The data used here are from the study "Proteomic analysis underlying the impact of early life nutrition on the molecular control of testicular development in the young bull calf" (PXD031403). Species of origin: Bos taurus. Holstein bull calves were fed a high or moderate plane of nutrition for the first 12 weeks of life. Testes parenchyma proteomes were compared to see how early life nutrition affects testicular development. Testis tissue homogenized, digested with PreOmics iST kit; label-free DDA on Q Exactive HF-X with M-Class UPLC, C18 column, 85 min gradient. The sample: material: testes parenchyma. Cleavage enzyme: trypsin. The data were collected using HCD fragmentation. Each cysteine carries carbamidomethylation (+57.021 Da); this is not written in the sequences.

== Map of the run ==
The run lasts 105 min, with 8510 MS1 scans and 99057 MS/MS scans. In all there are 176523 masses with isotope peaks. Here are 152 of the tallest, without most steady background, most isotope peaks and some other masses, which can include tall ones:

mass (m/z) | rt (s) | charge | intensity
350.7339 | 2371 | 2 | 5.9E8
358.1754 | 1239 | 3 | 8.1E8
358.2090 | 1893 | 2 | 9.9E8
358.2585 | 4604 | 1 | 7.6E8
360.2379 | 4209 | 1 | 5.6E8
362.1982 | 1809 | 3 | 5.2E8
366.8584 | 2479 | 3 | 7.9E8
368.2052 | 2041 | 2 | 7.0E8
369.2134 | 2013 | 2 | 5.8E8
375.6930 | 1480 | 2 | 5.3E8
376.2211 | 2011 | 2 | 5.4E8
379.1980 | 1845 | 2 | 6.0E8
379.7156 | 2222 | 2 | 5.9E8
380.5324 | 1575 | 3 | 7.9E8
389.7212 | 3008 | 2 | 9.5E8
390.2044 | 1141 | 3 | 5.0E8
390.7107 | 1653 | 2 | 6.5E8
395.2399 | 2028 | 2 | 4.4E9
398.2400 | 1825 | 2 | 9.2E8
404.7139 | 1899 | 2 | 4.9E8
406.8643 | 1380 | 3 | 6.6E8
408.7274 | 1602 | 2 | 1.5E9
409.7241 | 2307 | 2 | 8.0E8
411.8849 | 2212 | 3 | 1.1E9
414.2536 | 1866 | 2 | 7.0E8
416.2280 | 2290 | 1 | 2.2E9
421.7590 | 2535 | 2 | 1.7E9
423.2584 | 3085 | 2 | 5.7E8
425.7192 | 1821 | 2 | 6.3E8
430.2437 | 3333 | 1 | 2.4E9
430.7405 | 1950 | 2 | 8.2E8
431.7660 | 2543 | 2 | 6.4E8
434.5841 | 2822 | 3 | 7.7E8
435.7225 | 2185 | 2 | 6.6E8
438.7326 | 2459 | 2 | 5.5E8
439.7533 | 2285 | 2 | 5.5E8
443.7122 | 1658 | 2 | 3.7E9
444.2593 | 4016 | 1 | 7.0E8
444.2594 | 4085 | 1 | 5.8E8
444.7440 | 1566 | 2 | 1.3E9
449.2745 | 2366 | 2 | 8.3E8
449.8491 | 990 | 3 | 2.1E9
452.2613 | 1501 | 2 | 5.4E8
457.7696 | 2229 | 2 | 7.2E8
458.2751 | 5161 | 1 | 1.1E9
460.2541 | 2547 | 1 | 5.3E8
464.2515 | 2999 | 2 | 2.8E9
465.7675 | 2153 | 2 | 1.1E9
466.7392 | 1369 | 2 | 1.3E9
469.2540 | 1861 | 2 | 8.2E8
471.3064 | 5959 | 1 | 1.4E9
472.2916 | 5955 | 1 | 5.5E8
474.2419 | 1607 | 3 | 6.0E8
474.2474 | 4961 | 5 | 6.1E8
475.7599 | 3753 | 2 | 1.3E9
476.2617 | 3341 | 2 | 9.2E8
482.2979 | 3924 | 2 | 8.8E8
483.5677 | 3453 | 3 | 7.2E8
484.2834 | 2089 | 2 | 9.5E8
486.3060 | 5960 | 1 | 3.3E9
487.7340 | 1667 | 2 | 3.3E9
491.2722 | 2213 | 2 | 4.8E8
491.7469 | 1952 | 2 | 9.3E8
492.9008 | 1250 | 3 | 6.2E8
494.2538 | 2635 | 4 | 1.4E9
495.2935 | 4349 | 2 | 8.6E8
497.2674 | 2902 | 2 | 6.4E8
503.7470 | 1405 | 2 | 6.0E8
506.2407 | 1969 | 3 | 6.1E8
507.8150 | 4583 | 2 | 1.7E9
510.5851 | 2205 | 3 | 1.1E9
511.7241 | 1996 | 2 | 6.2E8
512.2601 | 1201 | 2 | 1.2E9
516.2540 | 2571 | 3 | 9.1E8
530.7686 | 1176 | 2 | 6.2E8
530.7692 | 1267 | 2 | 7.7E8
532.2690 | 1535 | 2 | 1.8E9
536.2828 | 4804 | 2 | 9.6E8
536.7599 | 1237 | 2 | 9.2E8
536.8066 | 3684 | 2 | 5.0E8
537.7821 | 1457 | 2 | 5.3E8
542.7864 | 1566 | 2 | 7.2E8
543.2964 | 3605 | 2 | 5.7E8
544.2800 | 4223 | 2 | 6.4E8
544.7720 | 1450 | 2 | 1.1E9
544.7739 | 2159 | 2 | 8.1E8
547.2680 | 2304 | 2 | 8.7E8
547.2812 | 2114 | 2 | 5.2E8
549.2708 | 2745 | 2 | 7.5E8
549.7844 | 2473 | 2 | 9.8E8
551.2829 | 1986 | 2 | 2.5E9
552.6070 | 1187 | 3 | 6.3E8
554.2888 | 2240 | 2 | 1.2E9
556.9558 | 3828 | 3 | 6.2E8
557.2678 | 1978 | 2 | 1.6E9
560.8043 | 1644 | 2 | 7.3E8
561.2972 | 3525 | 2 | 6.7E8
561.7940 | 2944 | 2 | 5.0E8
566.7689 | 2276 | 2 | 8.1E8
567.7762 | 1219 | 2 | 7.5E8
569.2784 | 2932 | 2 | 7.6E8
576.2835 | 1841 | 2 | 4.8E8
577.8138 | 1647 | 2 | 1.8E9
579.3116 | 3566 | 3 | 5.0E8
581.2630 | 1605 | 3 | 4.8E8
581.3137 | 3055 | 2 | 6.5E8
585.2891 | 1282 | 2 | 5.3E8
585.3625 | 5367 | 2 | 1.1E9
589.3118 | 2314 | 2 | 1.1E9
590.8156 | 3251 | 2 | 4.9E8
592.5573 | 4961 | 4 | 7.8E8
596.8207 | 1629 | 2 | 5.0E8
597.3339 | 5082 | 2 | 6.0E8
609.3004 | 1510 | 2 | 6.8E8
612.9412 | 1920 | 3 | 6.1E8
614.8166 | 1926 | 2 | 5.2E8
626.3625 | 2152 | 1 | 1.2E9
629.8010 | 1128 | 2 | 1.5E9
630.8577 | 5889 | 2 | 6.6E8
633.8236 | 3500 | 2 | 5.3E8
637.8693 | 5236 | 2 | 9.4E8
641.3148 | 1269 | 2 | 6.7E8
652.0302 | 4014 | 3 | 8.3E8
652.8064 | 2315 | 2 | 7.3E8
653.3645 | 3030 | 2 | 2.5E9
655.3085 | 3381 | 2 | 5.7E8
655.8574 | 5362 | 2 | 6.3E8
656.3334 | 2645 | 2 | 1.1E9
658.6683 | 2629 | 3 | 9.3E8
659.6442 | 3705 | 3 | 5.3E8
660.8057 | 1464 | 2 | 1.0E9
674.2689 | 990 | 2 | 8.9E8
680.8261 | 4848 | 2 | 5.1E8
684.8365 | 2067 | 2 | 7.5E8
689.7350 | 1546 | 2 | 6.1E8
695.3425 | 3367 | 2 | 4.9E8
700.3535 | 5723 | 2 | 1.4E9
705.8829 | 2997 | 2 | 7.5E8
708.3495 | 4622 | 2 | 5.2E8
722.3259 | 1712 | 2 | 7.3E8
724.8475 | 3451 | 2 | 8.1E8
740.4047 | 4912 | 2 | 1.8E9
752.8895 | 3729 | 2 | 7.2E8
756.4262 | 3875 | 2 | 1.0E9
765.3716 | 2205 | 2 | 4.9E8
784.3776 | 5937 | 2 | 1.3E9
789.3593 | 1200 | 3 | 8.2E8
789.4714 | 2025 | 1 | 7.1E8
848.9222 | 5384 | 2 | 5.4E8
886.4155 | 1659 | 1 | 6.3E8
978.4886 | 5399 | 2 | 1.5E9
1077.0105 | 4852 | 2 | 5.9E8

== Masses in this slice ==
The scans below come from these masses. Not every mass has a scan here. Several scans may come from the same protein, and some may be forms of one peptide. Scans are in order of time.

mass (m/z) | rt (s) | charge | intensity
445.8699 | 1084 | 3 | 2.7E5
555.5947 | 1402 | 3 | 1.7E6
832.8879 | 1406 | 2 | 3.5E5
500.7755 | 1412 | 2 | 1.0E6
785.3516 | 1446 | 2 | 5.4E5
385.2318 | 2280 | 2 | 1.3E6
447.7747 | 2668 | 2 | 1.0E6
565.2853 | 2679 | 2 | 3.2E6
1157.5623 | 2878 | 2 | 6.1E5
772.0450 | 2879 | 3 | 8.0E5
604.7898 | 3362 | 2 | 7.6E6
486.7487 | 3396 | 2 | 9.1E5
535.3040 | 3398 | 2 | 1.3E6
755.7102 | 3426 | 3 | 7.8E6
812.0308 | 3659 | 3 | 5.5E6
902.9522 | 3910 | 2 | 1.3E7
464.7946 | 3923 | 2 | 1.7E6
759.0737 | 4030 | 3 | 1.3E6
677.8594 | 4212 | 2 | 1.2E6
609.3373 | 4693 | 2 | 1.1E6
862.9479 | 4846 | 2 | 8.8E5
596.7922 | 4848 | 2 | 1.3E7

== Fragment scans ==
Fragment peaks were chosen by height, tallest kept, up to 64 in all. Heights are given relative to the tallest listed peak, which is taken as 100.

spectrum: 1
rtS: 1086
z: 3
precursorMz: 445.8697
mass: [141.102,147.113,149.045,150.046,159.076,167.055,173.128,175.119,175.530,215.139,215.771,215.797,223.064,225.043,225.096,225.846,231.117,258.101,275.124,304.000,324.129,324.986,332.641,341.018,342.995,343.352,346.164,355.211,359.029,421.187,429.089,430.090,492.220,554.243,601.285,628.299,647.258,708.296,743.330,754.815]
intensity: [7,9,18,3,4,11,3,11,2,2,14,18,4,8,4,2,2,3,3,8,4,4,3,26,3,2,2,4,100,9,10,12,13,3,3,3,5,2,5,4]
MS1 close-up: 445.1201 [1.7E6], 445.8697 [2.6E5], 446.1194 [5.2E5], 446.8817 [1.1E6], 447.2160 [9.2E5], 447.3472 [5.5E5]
Peak annotations: y1 +R 175.119 | y3 +MD 421.187 | y4 +A 492.220 | y6 +DT 708.296 | b5 628.299 | b6 +D 743.330
Peptide call: IRDENDTAMDR
Conf.: 0.90
Source protein: Caspase-1 (CASP1, A0A3Q1MFA5)

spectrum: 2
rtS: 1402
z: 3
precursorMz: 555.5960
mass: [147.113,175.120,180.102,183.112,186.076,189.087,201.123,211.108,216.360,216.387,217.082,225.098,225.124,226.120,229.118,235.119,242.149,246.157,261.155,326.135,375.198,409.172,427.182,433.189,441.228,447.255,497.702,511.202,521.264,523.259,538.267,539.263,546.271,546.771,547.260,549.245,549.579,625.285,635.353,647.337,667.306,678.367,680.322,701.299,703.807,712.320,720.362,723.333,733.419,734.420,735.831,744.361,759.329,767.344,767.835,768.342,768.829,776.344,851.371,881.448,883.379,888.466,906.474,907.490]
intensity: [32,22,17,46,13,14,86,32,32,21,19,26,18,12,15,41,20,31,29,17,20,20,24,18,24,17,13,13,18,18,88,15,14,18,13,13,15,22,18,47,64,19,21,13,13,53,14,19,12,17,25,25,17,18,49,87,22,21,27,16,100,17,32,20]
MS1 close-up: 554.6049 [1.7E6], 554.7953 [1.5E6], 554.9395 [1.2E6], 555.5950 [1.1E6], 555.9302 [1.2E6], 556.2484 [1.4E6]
Peak annotations: y1 +K 147.113 | y2 +N 261.155 | y4 +SV 447.255 | y6 +M(ox)E 723.333 | y10^2 625.285 | y12^2 +SS 712.320 | y13^2 +Q 776.344 | b2 +IQ 242.149 | y12-NH3^2 703.807 | y13-H2O^2 767.344 | y13-NH3^2 767.835 | b2-NH3 225.124 | y13-NH3^2+i 768.342
Peptide call: IQSSHNFQM(ox)ESVNK
Conf.: 0.99
Source protein: Golgi membrane protein 1 (GOLM1, A0AAA9SKW7)

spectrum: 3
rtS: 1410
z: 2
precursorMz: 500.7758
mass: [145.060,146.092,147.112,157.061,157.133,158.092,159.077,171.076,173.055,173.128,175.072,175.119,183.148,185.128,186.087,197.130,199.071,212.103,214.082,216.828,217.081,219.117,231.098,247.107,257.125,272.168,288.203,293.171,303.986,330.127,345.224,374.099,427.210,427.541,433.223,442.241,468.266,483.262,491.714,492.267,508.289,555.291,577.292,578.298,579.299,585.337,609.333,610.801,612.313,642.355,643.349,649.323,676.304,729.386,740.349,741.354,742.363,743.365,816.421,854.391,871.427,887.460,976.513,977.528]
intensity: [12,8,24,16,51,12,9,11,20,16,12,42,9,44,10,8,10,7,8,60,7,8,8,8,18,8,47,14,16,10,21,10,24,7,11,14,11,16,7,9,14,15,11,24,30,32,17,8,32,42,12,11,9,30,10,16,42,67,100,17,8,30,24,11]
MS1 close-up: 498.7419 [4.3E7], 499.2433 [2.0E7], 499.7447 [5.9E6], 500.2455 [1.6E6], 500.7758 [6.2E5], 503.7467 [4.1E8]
Peak annotations: y1 +K 147.112 | y6 585.337 | y6^2 293.171 | y7 +G 642.355 | y8 +S 729.386 | y9 +S 816.421 | y10 +A 887.460 | b2 +LA 185.128 | b9 741.354 | a2 157.133 | prec-NH3^2 492.267 | int. GPG 212.103
Peptide call: LASSGPGGNLK
Conf.: 0.99
Source protein: Caspase-1 (CASP1, A0A3Q1MFA5)

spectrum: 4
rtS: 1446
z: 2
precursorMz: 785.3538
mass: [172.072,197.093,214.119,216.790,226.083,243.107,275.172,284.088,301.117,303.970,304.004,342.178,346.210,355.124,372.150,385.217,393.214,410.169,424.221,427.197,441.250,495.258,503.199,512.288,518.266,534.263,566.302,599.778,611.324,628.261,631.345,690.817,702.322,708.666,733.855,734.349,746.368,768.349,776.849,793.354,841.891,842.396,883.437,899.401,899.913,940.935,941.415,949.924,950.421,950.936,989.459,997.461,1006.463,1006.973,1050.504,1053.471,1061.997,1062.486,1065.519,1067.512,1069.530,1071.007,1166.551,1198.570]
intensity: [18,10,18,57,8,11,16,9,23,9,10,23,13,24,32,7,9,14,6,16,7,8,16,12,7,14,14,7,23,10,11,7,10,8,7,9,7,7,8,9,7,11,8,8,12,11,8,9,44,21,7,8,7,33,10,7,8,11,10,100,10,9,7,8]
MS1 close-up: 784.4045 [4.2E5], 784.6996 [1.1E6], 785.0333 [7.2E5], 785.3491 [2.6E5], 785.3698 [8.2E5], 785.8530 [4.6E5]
Peak annotations: y2 +QK 275.172 | y4 +NE 518.266 | y5 +L 631.345 | y6 +D 746.368 | y7 +H 883.437 | y9 +PS 1067.512 | y9^2 534.263 | y10 +M 1198.570 | y10^2 599.778 | b2 +GN 172.072 | b3 +E 301.117 | b4 +A 372.150 | b5 +M 503.199 | y9-NH3 1050.504 | y12-H2O^2 690.817 | b3-NH3 284.088 | b4-NH3 355.124 | prec-NH3^2 776.849
Peptide call: GNEAMPSHDLNEQK
Conf.: 0.99
Source protein: Golgi membrane protein 1 (GOLM1, A0AAA9SKW7)

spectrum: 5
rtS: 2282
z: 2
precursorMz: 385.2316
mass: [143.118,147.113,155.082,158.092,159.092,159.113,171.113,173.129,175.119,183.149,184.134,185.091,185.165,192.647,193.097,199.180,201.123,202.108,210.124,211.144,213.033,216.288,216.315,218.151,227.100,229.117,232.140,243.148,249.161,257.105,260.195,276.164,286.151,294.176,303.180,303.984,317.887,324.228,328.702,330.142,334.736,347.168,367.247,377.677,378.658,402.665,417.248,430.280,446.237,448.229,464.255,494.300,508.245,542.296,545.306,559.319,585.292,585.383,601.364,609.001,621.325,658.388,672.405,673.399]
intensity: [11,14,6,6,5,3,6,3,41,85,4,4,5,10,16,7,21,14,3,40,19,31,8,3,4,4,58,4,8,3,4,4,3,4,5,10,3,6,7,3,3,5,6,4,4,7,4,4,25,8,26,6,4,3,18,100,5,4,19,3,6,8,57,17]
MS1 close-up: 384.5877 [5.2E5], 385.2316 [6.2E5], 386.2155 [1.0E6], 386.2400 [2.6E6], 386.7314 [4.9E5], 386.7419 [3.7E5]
Peak annotations: y1 +R 175.119 | y2 +G 232.140 | y3 +D 347.168 | y4 +V 446.237 | y5 +L 559.319 | y6 +L 672.405 | b2 +PL 211.144 | b3 +L 324.228 | y1-NH3 158.092 | y3-NH3 330.142 | y5-NH3 542.296 | a2 183.149
Peptide call: PLLVDGR
Conf.: 0.99
Source protein: N-terminal asparagine amidase (NTAN1, A0A3Q1NBY0)

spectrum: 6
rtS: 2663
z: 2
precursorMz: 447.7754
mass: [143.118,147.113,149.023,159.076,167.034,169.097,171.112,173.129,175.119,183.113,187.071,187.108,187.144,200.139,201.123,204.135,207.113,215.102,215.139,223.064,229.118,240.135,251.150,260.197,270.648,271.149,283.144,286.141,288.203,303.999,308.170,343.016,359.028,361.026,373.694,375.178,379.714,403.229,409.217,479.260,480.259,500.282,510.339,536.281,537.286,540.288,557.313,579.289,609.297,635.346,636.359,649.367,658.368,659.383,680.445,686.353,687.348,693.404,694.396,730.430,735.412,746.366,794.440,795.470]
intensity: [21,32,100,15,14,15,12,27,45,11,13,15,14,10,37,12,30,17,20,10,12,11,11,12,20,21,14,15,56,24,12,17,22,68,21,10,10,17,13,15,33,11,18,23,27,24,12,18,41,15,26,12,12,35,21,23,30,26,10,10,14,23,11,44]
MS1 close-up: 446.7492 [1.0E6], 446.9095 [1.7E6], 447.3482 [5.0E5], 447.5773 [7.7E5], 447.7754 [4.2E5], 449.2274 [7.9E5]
Peak annotations: y1 +K 147.113 | y2 +L 260.197 | y4 +HL 510.339 | y6 +AV 680.445 | y7 +D 795.470 | b2 +VD 215.102 | b3 +A 286.141 | b6 +VHL 635.346 | b7-H2O 730.430 | a2 187.108
Peptide call: VDAVHLLK
Conf.: 0.90
Source protein: RNA-binding protein 12 (RBM12, F1MND5)

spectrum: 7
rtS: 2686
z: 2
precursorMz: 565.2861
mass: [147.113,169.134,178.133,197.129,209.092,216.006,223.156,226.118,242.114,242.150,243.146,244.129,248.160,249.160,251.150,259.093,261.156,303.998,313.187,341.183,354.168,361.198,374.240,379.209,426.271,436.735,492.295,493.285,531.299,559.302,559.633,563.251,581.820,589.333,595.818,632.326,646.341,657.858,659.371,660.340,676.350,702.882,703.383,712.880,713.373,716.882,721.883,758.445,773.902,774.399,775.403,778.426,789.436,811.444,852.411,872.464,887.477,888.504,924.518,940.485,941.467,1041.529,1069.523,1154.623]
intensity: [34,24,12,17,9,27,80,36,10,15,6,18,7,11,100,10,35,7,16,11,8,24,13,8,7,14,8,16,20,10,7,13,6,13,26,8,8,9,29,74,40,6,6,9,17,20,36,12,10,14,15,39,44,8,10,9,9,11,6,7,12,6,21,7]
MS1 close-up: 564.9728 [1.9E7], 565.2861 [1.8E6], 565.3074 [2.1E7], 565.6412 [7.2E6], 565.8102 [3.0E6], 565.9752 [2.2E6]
Peak annotations: y1 +K 147.113 | y7 589.333 | y8 +W 775.403 | y9 +P 872.464 | y9^2 436.735
Peptide call: AADPWAAASAAK
Conf.: 0.65
Source protein: Epsin 2 (EPN2, A0A3Q1MSK9), if the peptide is right

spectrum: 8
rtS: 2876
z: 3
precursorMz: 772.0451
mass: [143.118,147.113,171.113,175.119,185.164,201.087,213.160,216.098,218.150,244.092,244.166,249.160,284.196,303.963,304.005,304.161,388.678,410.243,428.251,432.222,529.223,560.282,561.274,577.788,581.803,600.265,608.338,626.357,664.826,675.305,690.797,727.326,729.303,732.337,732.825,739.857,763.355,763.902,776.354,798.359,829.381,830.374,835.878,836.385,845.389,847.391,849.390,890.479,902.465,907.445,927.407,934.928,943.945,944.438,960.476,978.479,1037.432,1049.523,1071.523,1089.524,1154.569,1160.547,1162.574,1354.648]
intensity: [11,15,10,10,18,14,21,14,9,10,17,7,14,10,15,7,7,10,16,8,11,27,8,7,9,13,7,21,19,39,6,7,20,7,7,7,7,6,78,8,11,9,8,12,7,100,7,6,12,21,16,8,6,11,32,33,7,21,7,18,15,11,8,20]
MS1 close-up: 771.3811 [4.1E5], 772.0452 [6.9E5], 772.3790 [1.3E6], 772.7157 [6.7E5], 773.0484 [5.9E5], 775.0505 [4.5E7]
Peak annotations: y1 +R 175.119 | y2 +E 304.161 | y3 +Q 432.222 | y4 +Q 560.282 | y5 +D 675.305 | y6 +T 776.354 | y6^2 388.678 | y7 +A 847.391 | y8 +L 960.476 | y9 +E 1089.524 | y10 +A 1160.547 | y18^2 943.945 | b2 +VL 213.160 | b4 +SQ 428.251 | b6 +PT 626.357 | b12 1154.569 | b14 +AE 1354.648 | y7-H2O 829.381 | y7-NH3 830.374 | y9-H2O 1071.523 | y16-H2O^2 835.878 | y16-NH3^2 836.385 | y18-H2O^2 934.928 | b4-H2O 410.243 | b6-H2O 608.338 | a2 185.164 | int. EA 201.087 | int. SQ 216.098 | int. DQ 244.092 | int. PSSAGE 529.223
Peptide call: VLSQPTPSSAGEAELATDQQER
Conf.: 0.99
Source protein: Hsp70-binding protein 1 (HSPBP1, Q2KJ77)

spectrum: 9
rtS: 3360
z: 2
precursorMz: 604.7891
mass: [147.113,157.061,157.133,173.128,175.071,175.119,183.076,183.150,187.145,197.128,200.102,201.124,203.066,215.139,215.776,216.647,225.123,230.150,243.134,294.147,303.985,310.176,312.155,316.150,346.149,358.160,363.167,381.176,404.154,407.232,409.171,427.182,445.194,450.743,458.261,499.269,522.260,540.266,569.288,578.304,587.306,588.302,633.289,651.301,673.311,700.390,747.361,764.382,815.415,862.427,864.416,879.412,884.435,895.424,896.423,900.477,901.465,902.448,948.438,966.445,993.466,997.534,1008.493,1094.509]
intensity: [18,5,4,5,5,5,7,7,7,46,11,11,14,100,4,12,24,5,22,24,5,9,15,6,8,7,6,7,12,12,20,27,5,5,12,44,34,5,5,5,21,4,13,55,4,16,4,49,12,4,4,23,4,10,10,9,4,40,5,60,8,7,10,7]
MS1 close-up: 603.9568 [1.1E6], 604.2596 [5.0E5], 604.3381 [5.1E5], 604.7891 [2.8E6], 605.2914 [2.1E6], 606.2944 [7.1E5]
Peak annotations: y1 +K 147.113 | y2 +M(ox) 294.147 | y3 +L 407.232 | y4 +D 522.260 | y5 +E 651.301 | y6 +L 764.382 | y7 +D 879.412 | y8 +S 966.445 | y9^2 +L 540.266 | b2 +EL 243.134 | b4 +SD 445.194 | y2-CH4SO 230.150 | y4-CH4SO 458.261 | y5-CH4SO 587.306 | y5-H2O 633.289 | y6-CH4SO 700.390 | y6-NH3 747.361 | y7-CH4SO 815.415 | y8-CH4SO 902.448 | y8-H2O 948.438 | b2-H2O 225.123 | b3-H2O 312.155 | b4-H2O 427.182 | a2 215.139 | int. LS-CO 173.128 | int. SD-CO 175.071 | int. LS 201.124 | int. SD 203.066 | int. LSD 316.150 | int. DLE 358.160
Peptide call: ELSDLEDLM(ox)K
Conf.: 0.99
Source protein: Glyoxalase domain containing 4 (GLOD4, A0ABI0P357)

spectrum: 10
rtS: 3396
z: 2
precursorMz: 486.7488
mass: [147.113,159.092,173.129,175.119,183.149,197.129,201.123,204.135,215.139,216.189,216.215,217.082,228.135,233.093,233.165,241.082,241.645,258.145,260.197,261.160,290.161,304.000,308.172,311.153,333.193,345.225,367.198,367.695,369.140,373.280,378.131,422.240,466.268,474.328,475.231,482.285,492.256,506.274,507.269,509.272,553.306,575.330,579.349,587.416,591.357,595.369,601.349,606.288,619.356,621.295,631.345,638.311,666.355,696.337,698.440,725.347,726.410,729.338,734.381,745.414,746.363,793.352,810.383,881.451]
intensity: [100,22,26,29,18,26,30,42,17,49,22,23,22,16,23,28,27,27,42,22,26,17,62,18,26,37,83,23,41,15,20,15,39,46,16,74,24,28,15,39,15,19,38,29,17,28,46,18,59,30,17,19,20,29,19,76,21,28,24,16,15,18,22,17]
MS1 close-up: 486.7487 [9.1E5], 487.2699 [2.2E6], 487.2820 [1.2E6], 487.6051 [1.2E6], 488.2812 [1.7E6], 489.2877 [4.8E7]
Peak annotations: y1 +R 175.119 | y3 +GL 345.225 | y4 +H 482.285 | y4^2 241.645 | y5 +L 595.369 | b3 +DDF 378.131
Peptide call: DDFLHGLR
Conf.: 0.90
Source protein: Protein O-mannose kinase (POMK, F1MUZ2)
Probably co-isolated: GIHPTIISESFQK (3+, m/z 486.27): y1 147.113 | b3 308.172 | y3 422.240 | b5 506.274 | y4 509.272 | b6 619.356 | y5 638.311 | y6 725.347

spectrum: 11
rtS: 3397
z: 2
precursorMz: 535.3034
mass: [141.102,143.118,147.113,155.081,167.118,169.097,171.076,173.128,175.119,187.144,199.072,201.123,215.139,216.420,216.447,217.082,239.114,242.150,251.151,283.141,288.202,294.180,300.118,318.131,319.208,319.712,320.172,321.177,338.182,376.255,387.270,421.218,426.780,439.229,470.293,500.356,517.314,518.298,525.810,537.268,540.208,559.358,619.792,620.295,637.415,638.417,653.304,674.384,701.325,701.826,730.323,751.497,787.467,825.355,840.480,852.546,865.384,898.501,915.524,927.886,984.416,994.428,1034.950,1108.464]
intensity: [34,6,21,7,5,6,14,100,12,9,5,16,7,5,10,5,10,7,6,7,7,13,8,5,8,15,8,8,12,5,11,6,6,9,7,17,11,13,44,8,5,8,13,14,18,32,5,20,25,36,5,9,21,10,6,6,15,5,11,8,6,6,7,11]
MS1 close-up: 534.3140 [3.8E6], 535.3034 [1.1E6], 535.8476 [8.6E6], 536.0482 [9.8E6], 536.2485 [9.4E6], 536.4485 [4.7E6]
Peak annotations: y1 +R 175.119 | y2 +I 288.202 | y5 +SAL 559.358 | y6 +D 674.384 | y7 +L 787.467 | y8 +Q 915.524 | b2 +GP 155.081 | b3 +Q 283.141 | y8-NH3 898.501
Peptide call: GPQLDSALIR
Conf.: 0.90
Source protein: Protoporphyrinogen oxidase (PPOX, P56602)

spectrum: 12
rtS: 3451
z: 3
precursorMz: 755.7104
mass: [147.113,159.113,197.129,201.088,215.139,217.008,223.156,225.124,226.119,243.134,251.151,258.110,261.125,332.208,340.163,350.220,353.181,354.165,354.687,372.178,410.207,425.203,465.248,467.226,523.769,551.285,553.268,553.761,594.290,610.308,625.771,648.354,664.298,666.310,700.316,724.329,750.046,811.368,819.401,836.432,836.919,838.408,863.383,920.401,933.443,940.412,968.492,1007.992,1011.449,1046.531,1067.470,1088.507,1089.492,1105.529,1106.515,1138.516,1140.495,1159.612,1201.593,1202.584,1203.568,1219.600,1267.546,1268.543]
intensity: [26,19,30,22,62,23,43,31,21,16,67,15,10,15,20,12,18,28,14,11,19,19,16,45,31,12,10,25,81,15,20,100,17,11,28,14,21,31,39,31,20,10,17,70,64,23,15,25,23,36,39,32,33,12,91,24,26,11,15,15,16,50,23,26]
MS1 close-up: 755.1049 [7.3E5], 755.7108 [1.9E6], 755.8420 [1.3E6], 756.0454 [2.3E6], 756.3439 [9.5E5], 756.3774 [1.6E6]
Peak annotations: none made
Peptide call: no confident match

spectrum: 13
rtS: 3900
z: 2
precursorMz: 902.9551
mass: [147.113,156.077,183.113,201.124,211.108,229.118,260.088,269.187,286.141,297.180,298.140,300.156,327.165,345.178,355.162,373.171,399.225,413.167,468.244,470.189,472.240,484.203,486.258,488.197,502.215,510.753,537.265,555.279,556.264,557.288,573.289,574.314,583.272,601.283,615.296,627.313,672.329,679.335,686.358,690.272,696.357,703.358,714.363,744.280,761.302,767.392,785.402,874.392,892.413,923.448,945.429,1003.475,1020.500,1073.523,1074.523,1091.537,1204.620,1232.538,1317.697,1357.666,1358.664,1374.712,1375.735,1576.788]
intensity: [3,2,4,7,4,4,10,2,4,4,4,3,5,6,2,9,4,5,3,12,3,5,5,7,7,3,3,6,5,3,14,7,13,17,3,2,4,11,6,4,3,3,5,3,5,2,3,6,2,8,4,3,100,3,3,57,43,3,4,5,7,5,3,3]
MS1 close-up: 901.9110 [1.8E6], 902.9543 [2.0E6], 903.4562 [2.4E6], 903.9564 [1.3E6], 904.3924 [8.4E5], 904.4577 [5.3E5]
Peak annotations: y1 +K 147.113 | y5 574.314 | y6 +E 703.358 | y8 +GY 923.448 | y9 +P 1020.500 | y9^2 510.753 | y10 +A 1091.537 | y11 +I 1204.620 | y12 +I 1317.697 | y13 +G 1374.712 | y15 +SD 1576.788 | b2 +EV 229.118 | b5 +SDG 488.197 | b6 +I 601.283 | b7 +I 714.363 | b8 +A 785.402 | y5-NH3 557.288 | y9-NH3 1003.475 | y10-H2O 1073.523 | y10-NH3 1074.523 | y10-H2O^2 537.265 | b2-H2O 211.108 | b3-H2O 298.140 | b4-H2O 413.167 | b5-H2O 470.189 | b6-H2O 583.272 | b7-H2O 696.357 | b8-H2O 767.392 | a2 201.124 | a6 573.289 | int. SDG 260.088 | int. DGI 286.141 | int. SDGI 373.171 | int. DGII 399.225 | int. PGYENE 690.272
Peptide call: EVSDGIIAPGYENEALK
Conf.: 0.99
Source protein: Bifunctional purine biosynthesis protein ATIC (ATIC, Q0VCK0)

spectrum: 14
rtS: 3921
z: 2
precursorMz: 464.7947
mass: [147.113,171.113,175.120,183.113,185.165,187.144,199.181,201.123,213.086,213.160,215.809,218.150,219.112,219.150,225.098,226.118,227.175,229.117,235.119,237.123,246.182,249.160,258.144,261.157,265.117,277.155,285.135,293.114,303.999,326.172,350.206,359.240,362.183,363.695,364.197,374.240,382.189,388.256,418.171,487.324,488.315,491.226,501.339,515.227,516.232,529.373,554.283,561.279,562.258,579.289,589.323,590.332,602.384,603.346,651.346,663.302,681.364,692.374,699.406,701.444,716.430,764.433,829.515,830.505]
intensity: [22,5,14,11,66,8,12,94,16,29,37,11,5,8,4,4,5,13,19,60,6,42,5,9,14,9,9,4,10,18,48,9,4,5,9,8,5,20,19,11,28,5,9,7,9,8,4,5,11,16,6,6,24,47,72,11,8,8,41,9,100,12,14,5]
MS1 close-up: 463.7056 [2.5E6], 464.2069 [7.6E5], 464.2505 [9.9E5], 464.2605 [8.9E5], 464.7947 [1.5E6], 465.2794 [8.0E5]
Peak annotations: y1 +R 175.120 | y4 +TVI 488.315 | y5 +D 603.346 | y6 +I 716.430 | y7 +L 829.515 | b2 +VL 213.160 | y6-NH3 699.406 | y6-NH3^2 350.206 | a2 185.165
Peptide call: VLIDTVIR
Conf.: 0.90
Other contenders: VIILSLDR (confidence 0.10)
Source protein: Caspase-1 (CASP1, A0A3Q1MFA5)

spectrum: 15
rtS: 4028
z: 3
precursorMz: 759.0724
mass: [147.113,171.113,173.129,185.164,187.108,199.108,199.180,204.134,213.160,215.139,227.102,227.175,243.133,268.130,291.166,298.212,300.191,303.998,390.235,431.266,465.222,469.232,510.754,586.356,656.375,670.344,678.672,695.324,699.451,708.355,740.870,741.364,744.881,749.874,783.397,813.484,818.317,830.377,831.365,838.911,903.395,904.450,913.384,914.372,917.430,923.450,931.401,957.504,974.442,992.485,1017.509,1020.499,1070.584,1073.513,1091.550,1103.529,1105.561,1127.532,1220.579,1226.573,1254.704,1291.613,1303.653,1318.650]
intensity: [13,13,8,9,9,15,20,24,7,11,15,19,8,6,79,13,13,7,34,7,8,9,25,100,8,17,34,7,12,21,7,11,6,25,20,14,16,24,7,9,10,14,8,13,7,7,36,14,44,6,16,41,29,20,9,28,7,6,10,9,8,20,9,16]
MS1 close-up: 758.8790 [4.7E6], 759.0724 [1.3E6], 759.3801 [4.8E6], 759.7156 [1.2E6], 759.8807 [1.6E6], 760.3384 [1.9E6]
Peak annotations: y1 +K 147.113 | y8 923.450 | y9 +P 1020.499 | y9^2 510.754 | b2 +II 227.175 | b9 957.504 | b10 +I 1070.584 | b12 +IA 1254.704 | a2 199.180
Peptide call: IISREVSDGIIAPGYENEALK via the M+1 peak
Conf.: 0.90
Source protein: Bifunctional purine biosynthesis protein ATIC (ATIC, Q0VCK0)

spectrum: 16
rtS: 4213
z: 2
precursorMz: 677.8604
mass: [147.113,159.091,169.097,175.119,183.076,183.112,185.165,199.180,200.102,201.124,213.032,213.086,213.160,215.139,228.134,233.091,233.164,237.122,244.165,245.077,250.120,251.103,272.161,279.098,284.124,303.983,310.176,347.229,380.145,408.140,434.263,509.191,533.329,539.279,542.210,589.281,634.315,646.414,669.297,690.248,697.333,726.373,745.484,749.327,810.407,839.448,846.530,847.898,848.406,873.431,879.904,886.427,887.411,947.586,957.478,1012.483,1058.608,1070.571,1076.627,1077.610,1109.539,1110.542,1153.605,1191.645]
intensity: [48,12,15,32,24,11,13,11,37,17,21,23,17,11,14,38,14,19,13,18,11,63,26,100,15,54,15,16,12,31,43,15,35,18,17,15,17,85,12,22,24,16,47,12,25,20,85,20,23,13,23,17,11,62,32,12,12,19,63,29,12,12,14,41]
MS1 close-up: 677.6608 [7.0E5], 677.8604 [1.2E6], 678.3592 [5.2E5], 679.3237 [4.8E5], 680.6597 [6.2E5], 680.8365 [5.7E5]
Peak annotations: y1 +K 147.113 | y3 +SL 347.229 | y4 +S 434.263 | y5 +V 533.329 | y6 +L 646.414 | y7 +V 745.484 | y8 +T 846.530 | y9 +T 947.586 | y10 +E 1076.627 | y11 +D 1191.645 | b2 +YD 279.098 | b3 +E 408.140 | b4 +T 509.191 | y10-H2O 1058.608 | a2 251.103 | a3 380.145 | int. TV-H2O 183.112 | int. VL-CO 185.165 | int. TV 201.124 | int. VL 213.160 | int. DE 245.077
Peptide call: YDETTVLVSSLK
Conf.: 0.99
Source protein: Ubiquitin-like modifier-activating enzyme ATG7 (ATG7, A0AAA9T663)

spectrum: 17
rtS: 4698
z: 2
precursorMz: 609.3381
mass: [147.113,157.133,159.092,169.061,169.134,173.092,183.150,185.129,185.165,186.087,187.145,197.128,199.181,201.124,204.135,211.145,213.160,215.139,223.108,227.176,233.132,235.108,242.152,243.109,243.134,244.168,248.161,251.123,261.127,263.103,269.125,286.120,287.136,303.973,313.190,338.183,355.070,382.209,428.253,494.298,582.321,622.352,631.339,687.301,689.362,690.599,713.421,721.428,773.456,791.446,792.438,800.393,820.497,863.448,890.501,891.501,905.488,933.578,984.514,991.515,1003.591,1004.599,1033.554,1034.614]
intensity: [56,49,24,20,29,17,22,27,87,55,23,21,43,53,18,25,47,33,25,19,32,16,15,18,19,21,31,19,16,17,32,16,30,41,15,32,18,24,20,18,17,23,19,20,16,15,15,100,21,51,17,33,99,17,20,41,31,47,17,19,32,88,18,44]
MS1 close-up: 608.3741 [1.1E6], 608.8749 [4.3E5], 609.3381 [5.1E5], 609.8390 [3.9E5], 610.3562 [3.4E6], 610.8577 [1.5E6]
Peak annotations: y2 +KT 248.161 | y6 791.446 | y7 +N 905.488 | y8 +Q 1033.554 | b2 +LA 185.129 | b3 +Q 313.190 | a2 157.133 | immonium W 159.092
Peptide call: LAQNPLFWKT
Conf.: 0.90
Source protein: Protein Hikeshi (HIKESHI, Q56JY0)

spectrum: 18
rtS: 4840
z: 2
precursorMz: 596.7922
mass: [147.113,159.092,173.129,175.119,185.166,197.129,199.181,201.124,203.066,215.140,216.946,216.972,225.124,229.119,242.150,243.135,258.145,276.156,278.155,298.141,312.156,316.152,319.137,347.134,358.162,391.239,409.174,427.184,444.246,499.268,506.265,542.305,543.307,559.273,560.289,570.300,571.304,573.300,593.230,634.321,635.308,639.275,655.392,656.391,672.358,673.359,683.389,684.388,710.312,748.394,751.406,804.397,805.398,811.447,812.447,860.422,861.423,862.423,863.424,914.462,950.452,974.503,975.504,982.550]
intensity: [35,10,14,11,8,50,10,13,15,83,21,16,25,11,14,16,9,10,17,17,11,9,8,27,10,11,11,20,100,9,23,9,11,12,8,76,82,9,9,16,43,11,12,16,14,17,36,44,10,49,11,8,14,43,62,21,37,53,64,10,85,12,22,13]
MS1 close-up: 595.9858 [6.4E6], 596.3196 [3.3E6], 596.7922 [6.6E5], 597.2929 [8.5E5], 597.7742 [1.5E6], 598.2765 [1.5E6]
Against scan 9, this peptide measures about 15.99 Da lighter. Recurring here: that scan's b2 and y1. Shifted by that mass: scan 9's y2 to 278.155, y3 to 391.239, y4 to 506.265, y5 to 635.308, y6 to 748.394.
Peak annotations: y1 +K 147.113 | y2 +M 278.155 | y3 +L 391.239 | y4 +D 506.265 | y5 +E 635.308 | y6 +L 748.394 | y7 +D 863.424 | y8 +S 950.452 | b2 +EL 243.135 | b2-H2O 225.124 | b3-H2O 312.156 | b4-H2O 427.184 | a2 215.140 | int. LSD-H2O 298.141 | int. LSD 316.152 | int. DLE 358.162
Peptide call: ELSDLEDLMK
Conf.: 0.99
Source protein: Glyoxalase domain containing 4 (GLOD4, A0ABI0P357)
Probably co-isolated: NRDLAIQLGMLDPAEK (3+, m/z 595.32): y2 276.156 | y4 444.246 | b4 499.268 | y5 559.273 | b5 570.300 | y6 672.358 | b6 683.389 | b7 811.447 | y8 860.422

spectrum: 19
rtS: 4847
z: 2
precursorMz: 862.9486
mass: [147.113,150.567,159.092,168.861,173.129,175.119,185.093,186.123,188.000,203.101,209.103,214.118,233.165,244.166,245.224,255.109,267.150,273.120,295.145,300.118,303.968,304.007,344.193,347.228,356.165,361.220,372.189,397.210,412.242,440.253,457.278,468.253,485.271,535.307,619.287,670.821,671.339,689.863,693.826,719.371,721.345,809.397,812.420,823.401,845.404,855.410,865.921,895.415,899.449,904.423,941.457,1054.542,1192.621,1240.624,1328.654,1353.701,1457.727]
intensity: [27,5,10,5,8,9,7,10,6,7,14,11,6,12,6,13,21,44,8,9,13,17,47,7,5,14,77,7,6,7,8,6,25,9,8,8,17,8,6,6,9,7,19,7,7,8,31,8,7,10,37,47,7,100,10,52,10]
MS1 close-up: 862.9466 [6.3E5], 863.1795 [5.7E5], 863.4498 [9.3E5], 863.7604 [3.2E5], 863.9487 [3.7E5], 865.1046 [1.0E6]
Peak annotations: y1 +K 147.113 | y3 +TV 347.228 | y5 +ST 535.307 | y7 +NY 812.420 | y8 +E 941.457 | y9 +L 1054.542 | y10 +W 1240.624 | y11 +I 1353.701 | b3 +ASN 273.120 | b4 +V 372.189 | b5 +I 485.271 | b3-H2O 255.109 | a4 344.193 | a5 457.278 | int. TT-H2O 185.093 | int. NV-CO 186.123 | int. TT 203.101 | int. NV 214.118 | immonium W 159.092
Peptide call: ASNVIWLENYSTTVK
Conf.: 0.99
Source protein: Oncostatin-M-specific receptor subunit beta (OSMR, F1MGK8)

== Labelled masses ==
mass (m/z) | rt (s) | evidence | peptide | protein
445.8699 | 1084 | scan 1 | IRDENDTAMDR | CASP1
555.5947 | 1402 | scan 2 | IQSSHNFQM(ox)ESVNK | GOLM1
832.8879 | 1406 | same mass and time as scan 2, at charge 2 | IQSSHNFQM(ox)ESVNK | GOLM1
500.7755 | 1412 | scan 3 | LASSGPGGNLK | CASP1
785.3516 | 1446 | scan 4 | GNEAMPSHDLNEQK | GOLM1
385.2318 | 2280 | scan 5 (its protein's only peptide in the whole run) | PLLVDGR | NTAN1 (rests on one peptide)
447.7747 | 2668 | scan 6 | VDAVHLLK | RBM12
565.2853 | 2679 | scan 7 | AADPWAAASAAK (uncertain) | EPN2, if the peptide is right
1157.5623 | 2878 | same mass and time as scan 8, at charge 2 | VLSQPTPSSAGEAELATDQQER | HSPBP1
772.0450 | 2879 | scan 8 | VLSQPTPSSAGEAELATDQQER | HSPBP1
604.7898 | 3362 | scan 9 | ELSDLEDLM(ox)K | GLOD4
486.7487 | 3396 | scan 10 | DDFLHGLR | POMK
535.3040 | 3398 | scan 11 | GPQLDSALIR | PPOX
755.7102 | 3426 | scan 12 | unknown | -
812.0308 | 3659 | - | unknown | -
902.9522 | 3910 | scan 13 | EVSDGIIAPGYENEALK | ATIC
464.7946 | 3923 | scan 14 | VLIDTVIR | CASP1
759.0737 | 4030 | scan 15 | IISREVSDGIIAPGYENEALK via the M+1 peak | ATIC
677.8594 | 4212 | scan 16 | YDETTVLVSSLK | ATG7
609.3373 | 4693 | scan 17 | LAQNPLFWKT | HIKESHI
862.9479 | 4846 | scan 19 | ASNVIWLENYSTTVK | OSMR
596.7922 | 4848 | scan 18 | ELSDLEDLMK | GLOD4

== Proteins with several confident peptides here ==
- Scans 1, 3 and 14: 3 peptides of Caspase-1 (CASP1, A0A3Q1MFA5). These scans cover residues 43-53, 56-63 and 123-133 of its 403 residues.
- Scans 2 and 4: 2 peptides of Golgi membrane protein 1 (GOLM1, A0AAA9SKW7). These scans cover residues 154-167 and 251-264 of its 475 residues.
- Scans 13 and 15: 2 peptides of Bifunctional purine biosynthesis protein ATIC (ATIC, Q0VCK0). These scans cover residues 332-352 of its 592 residues.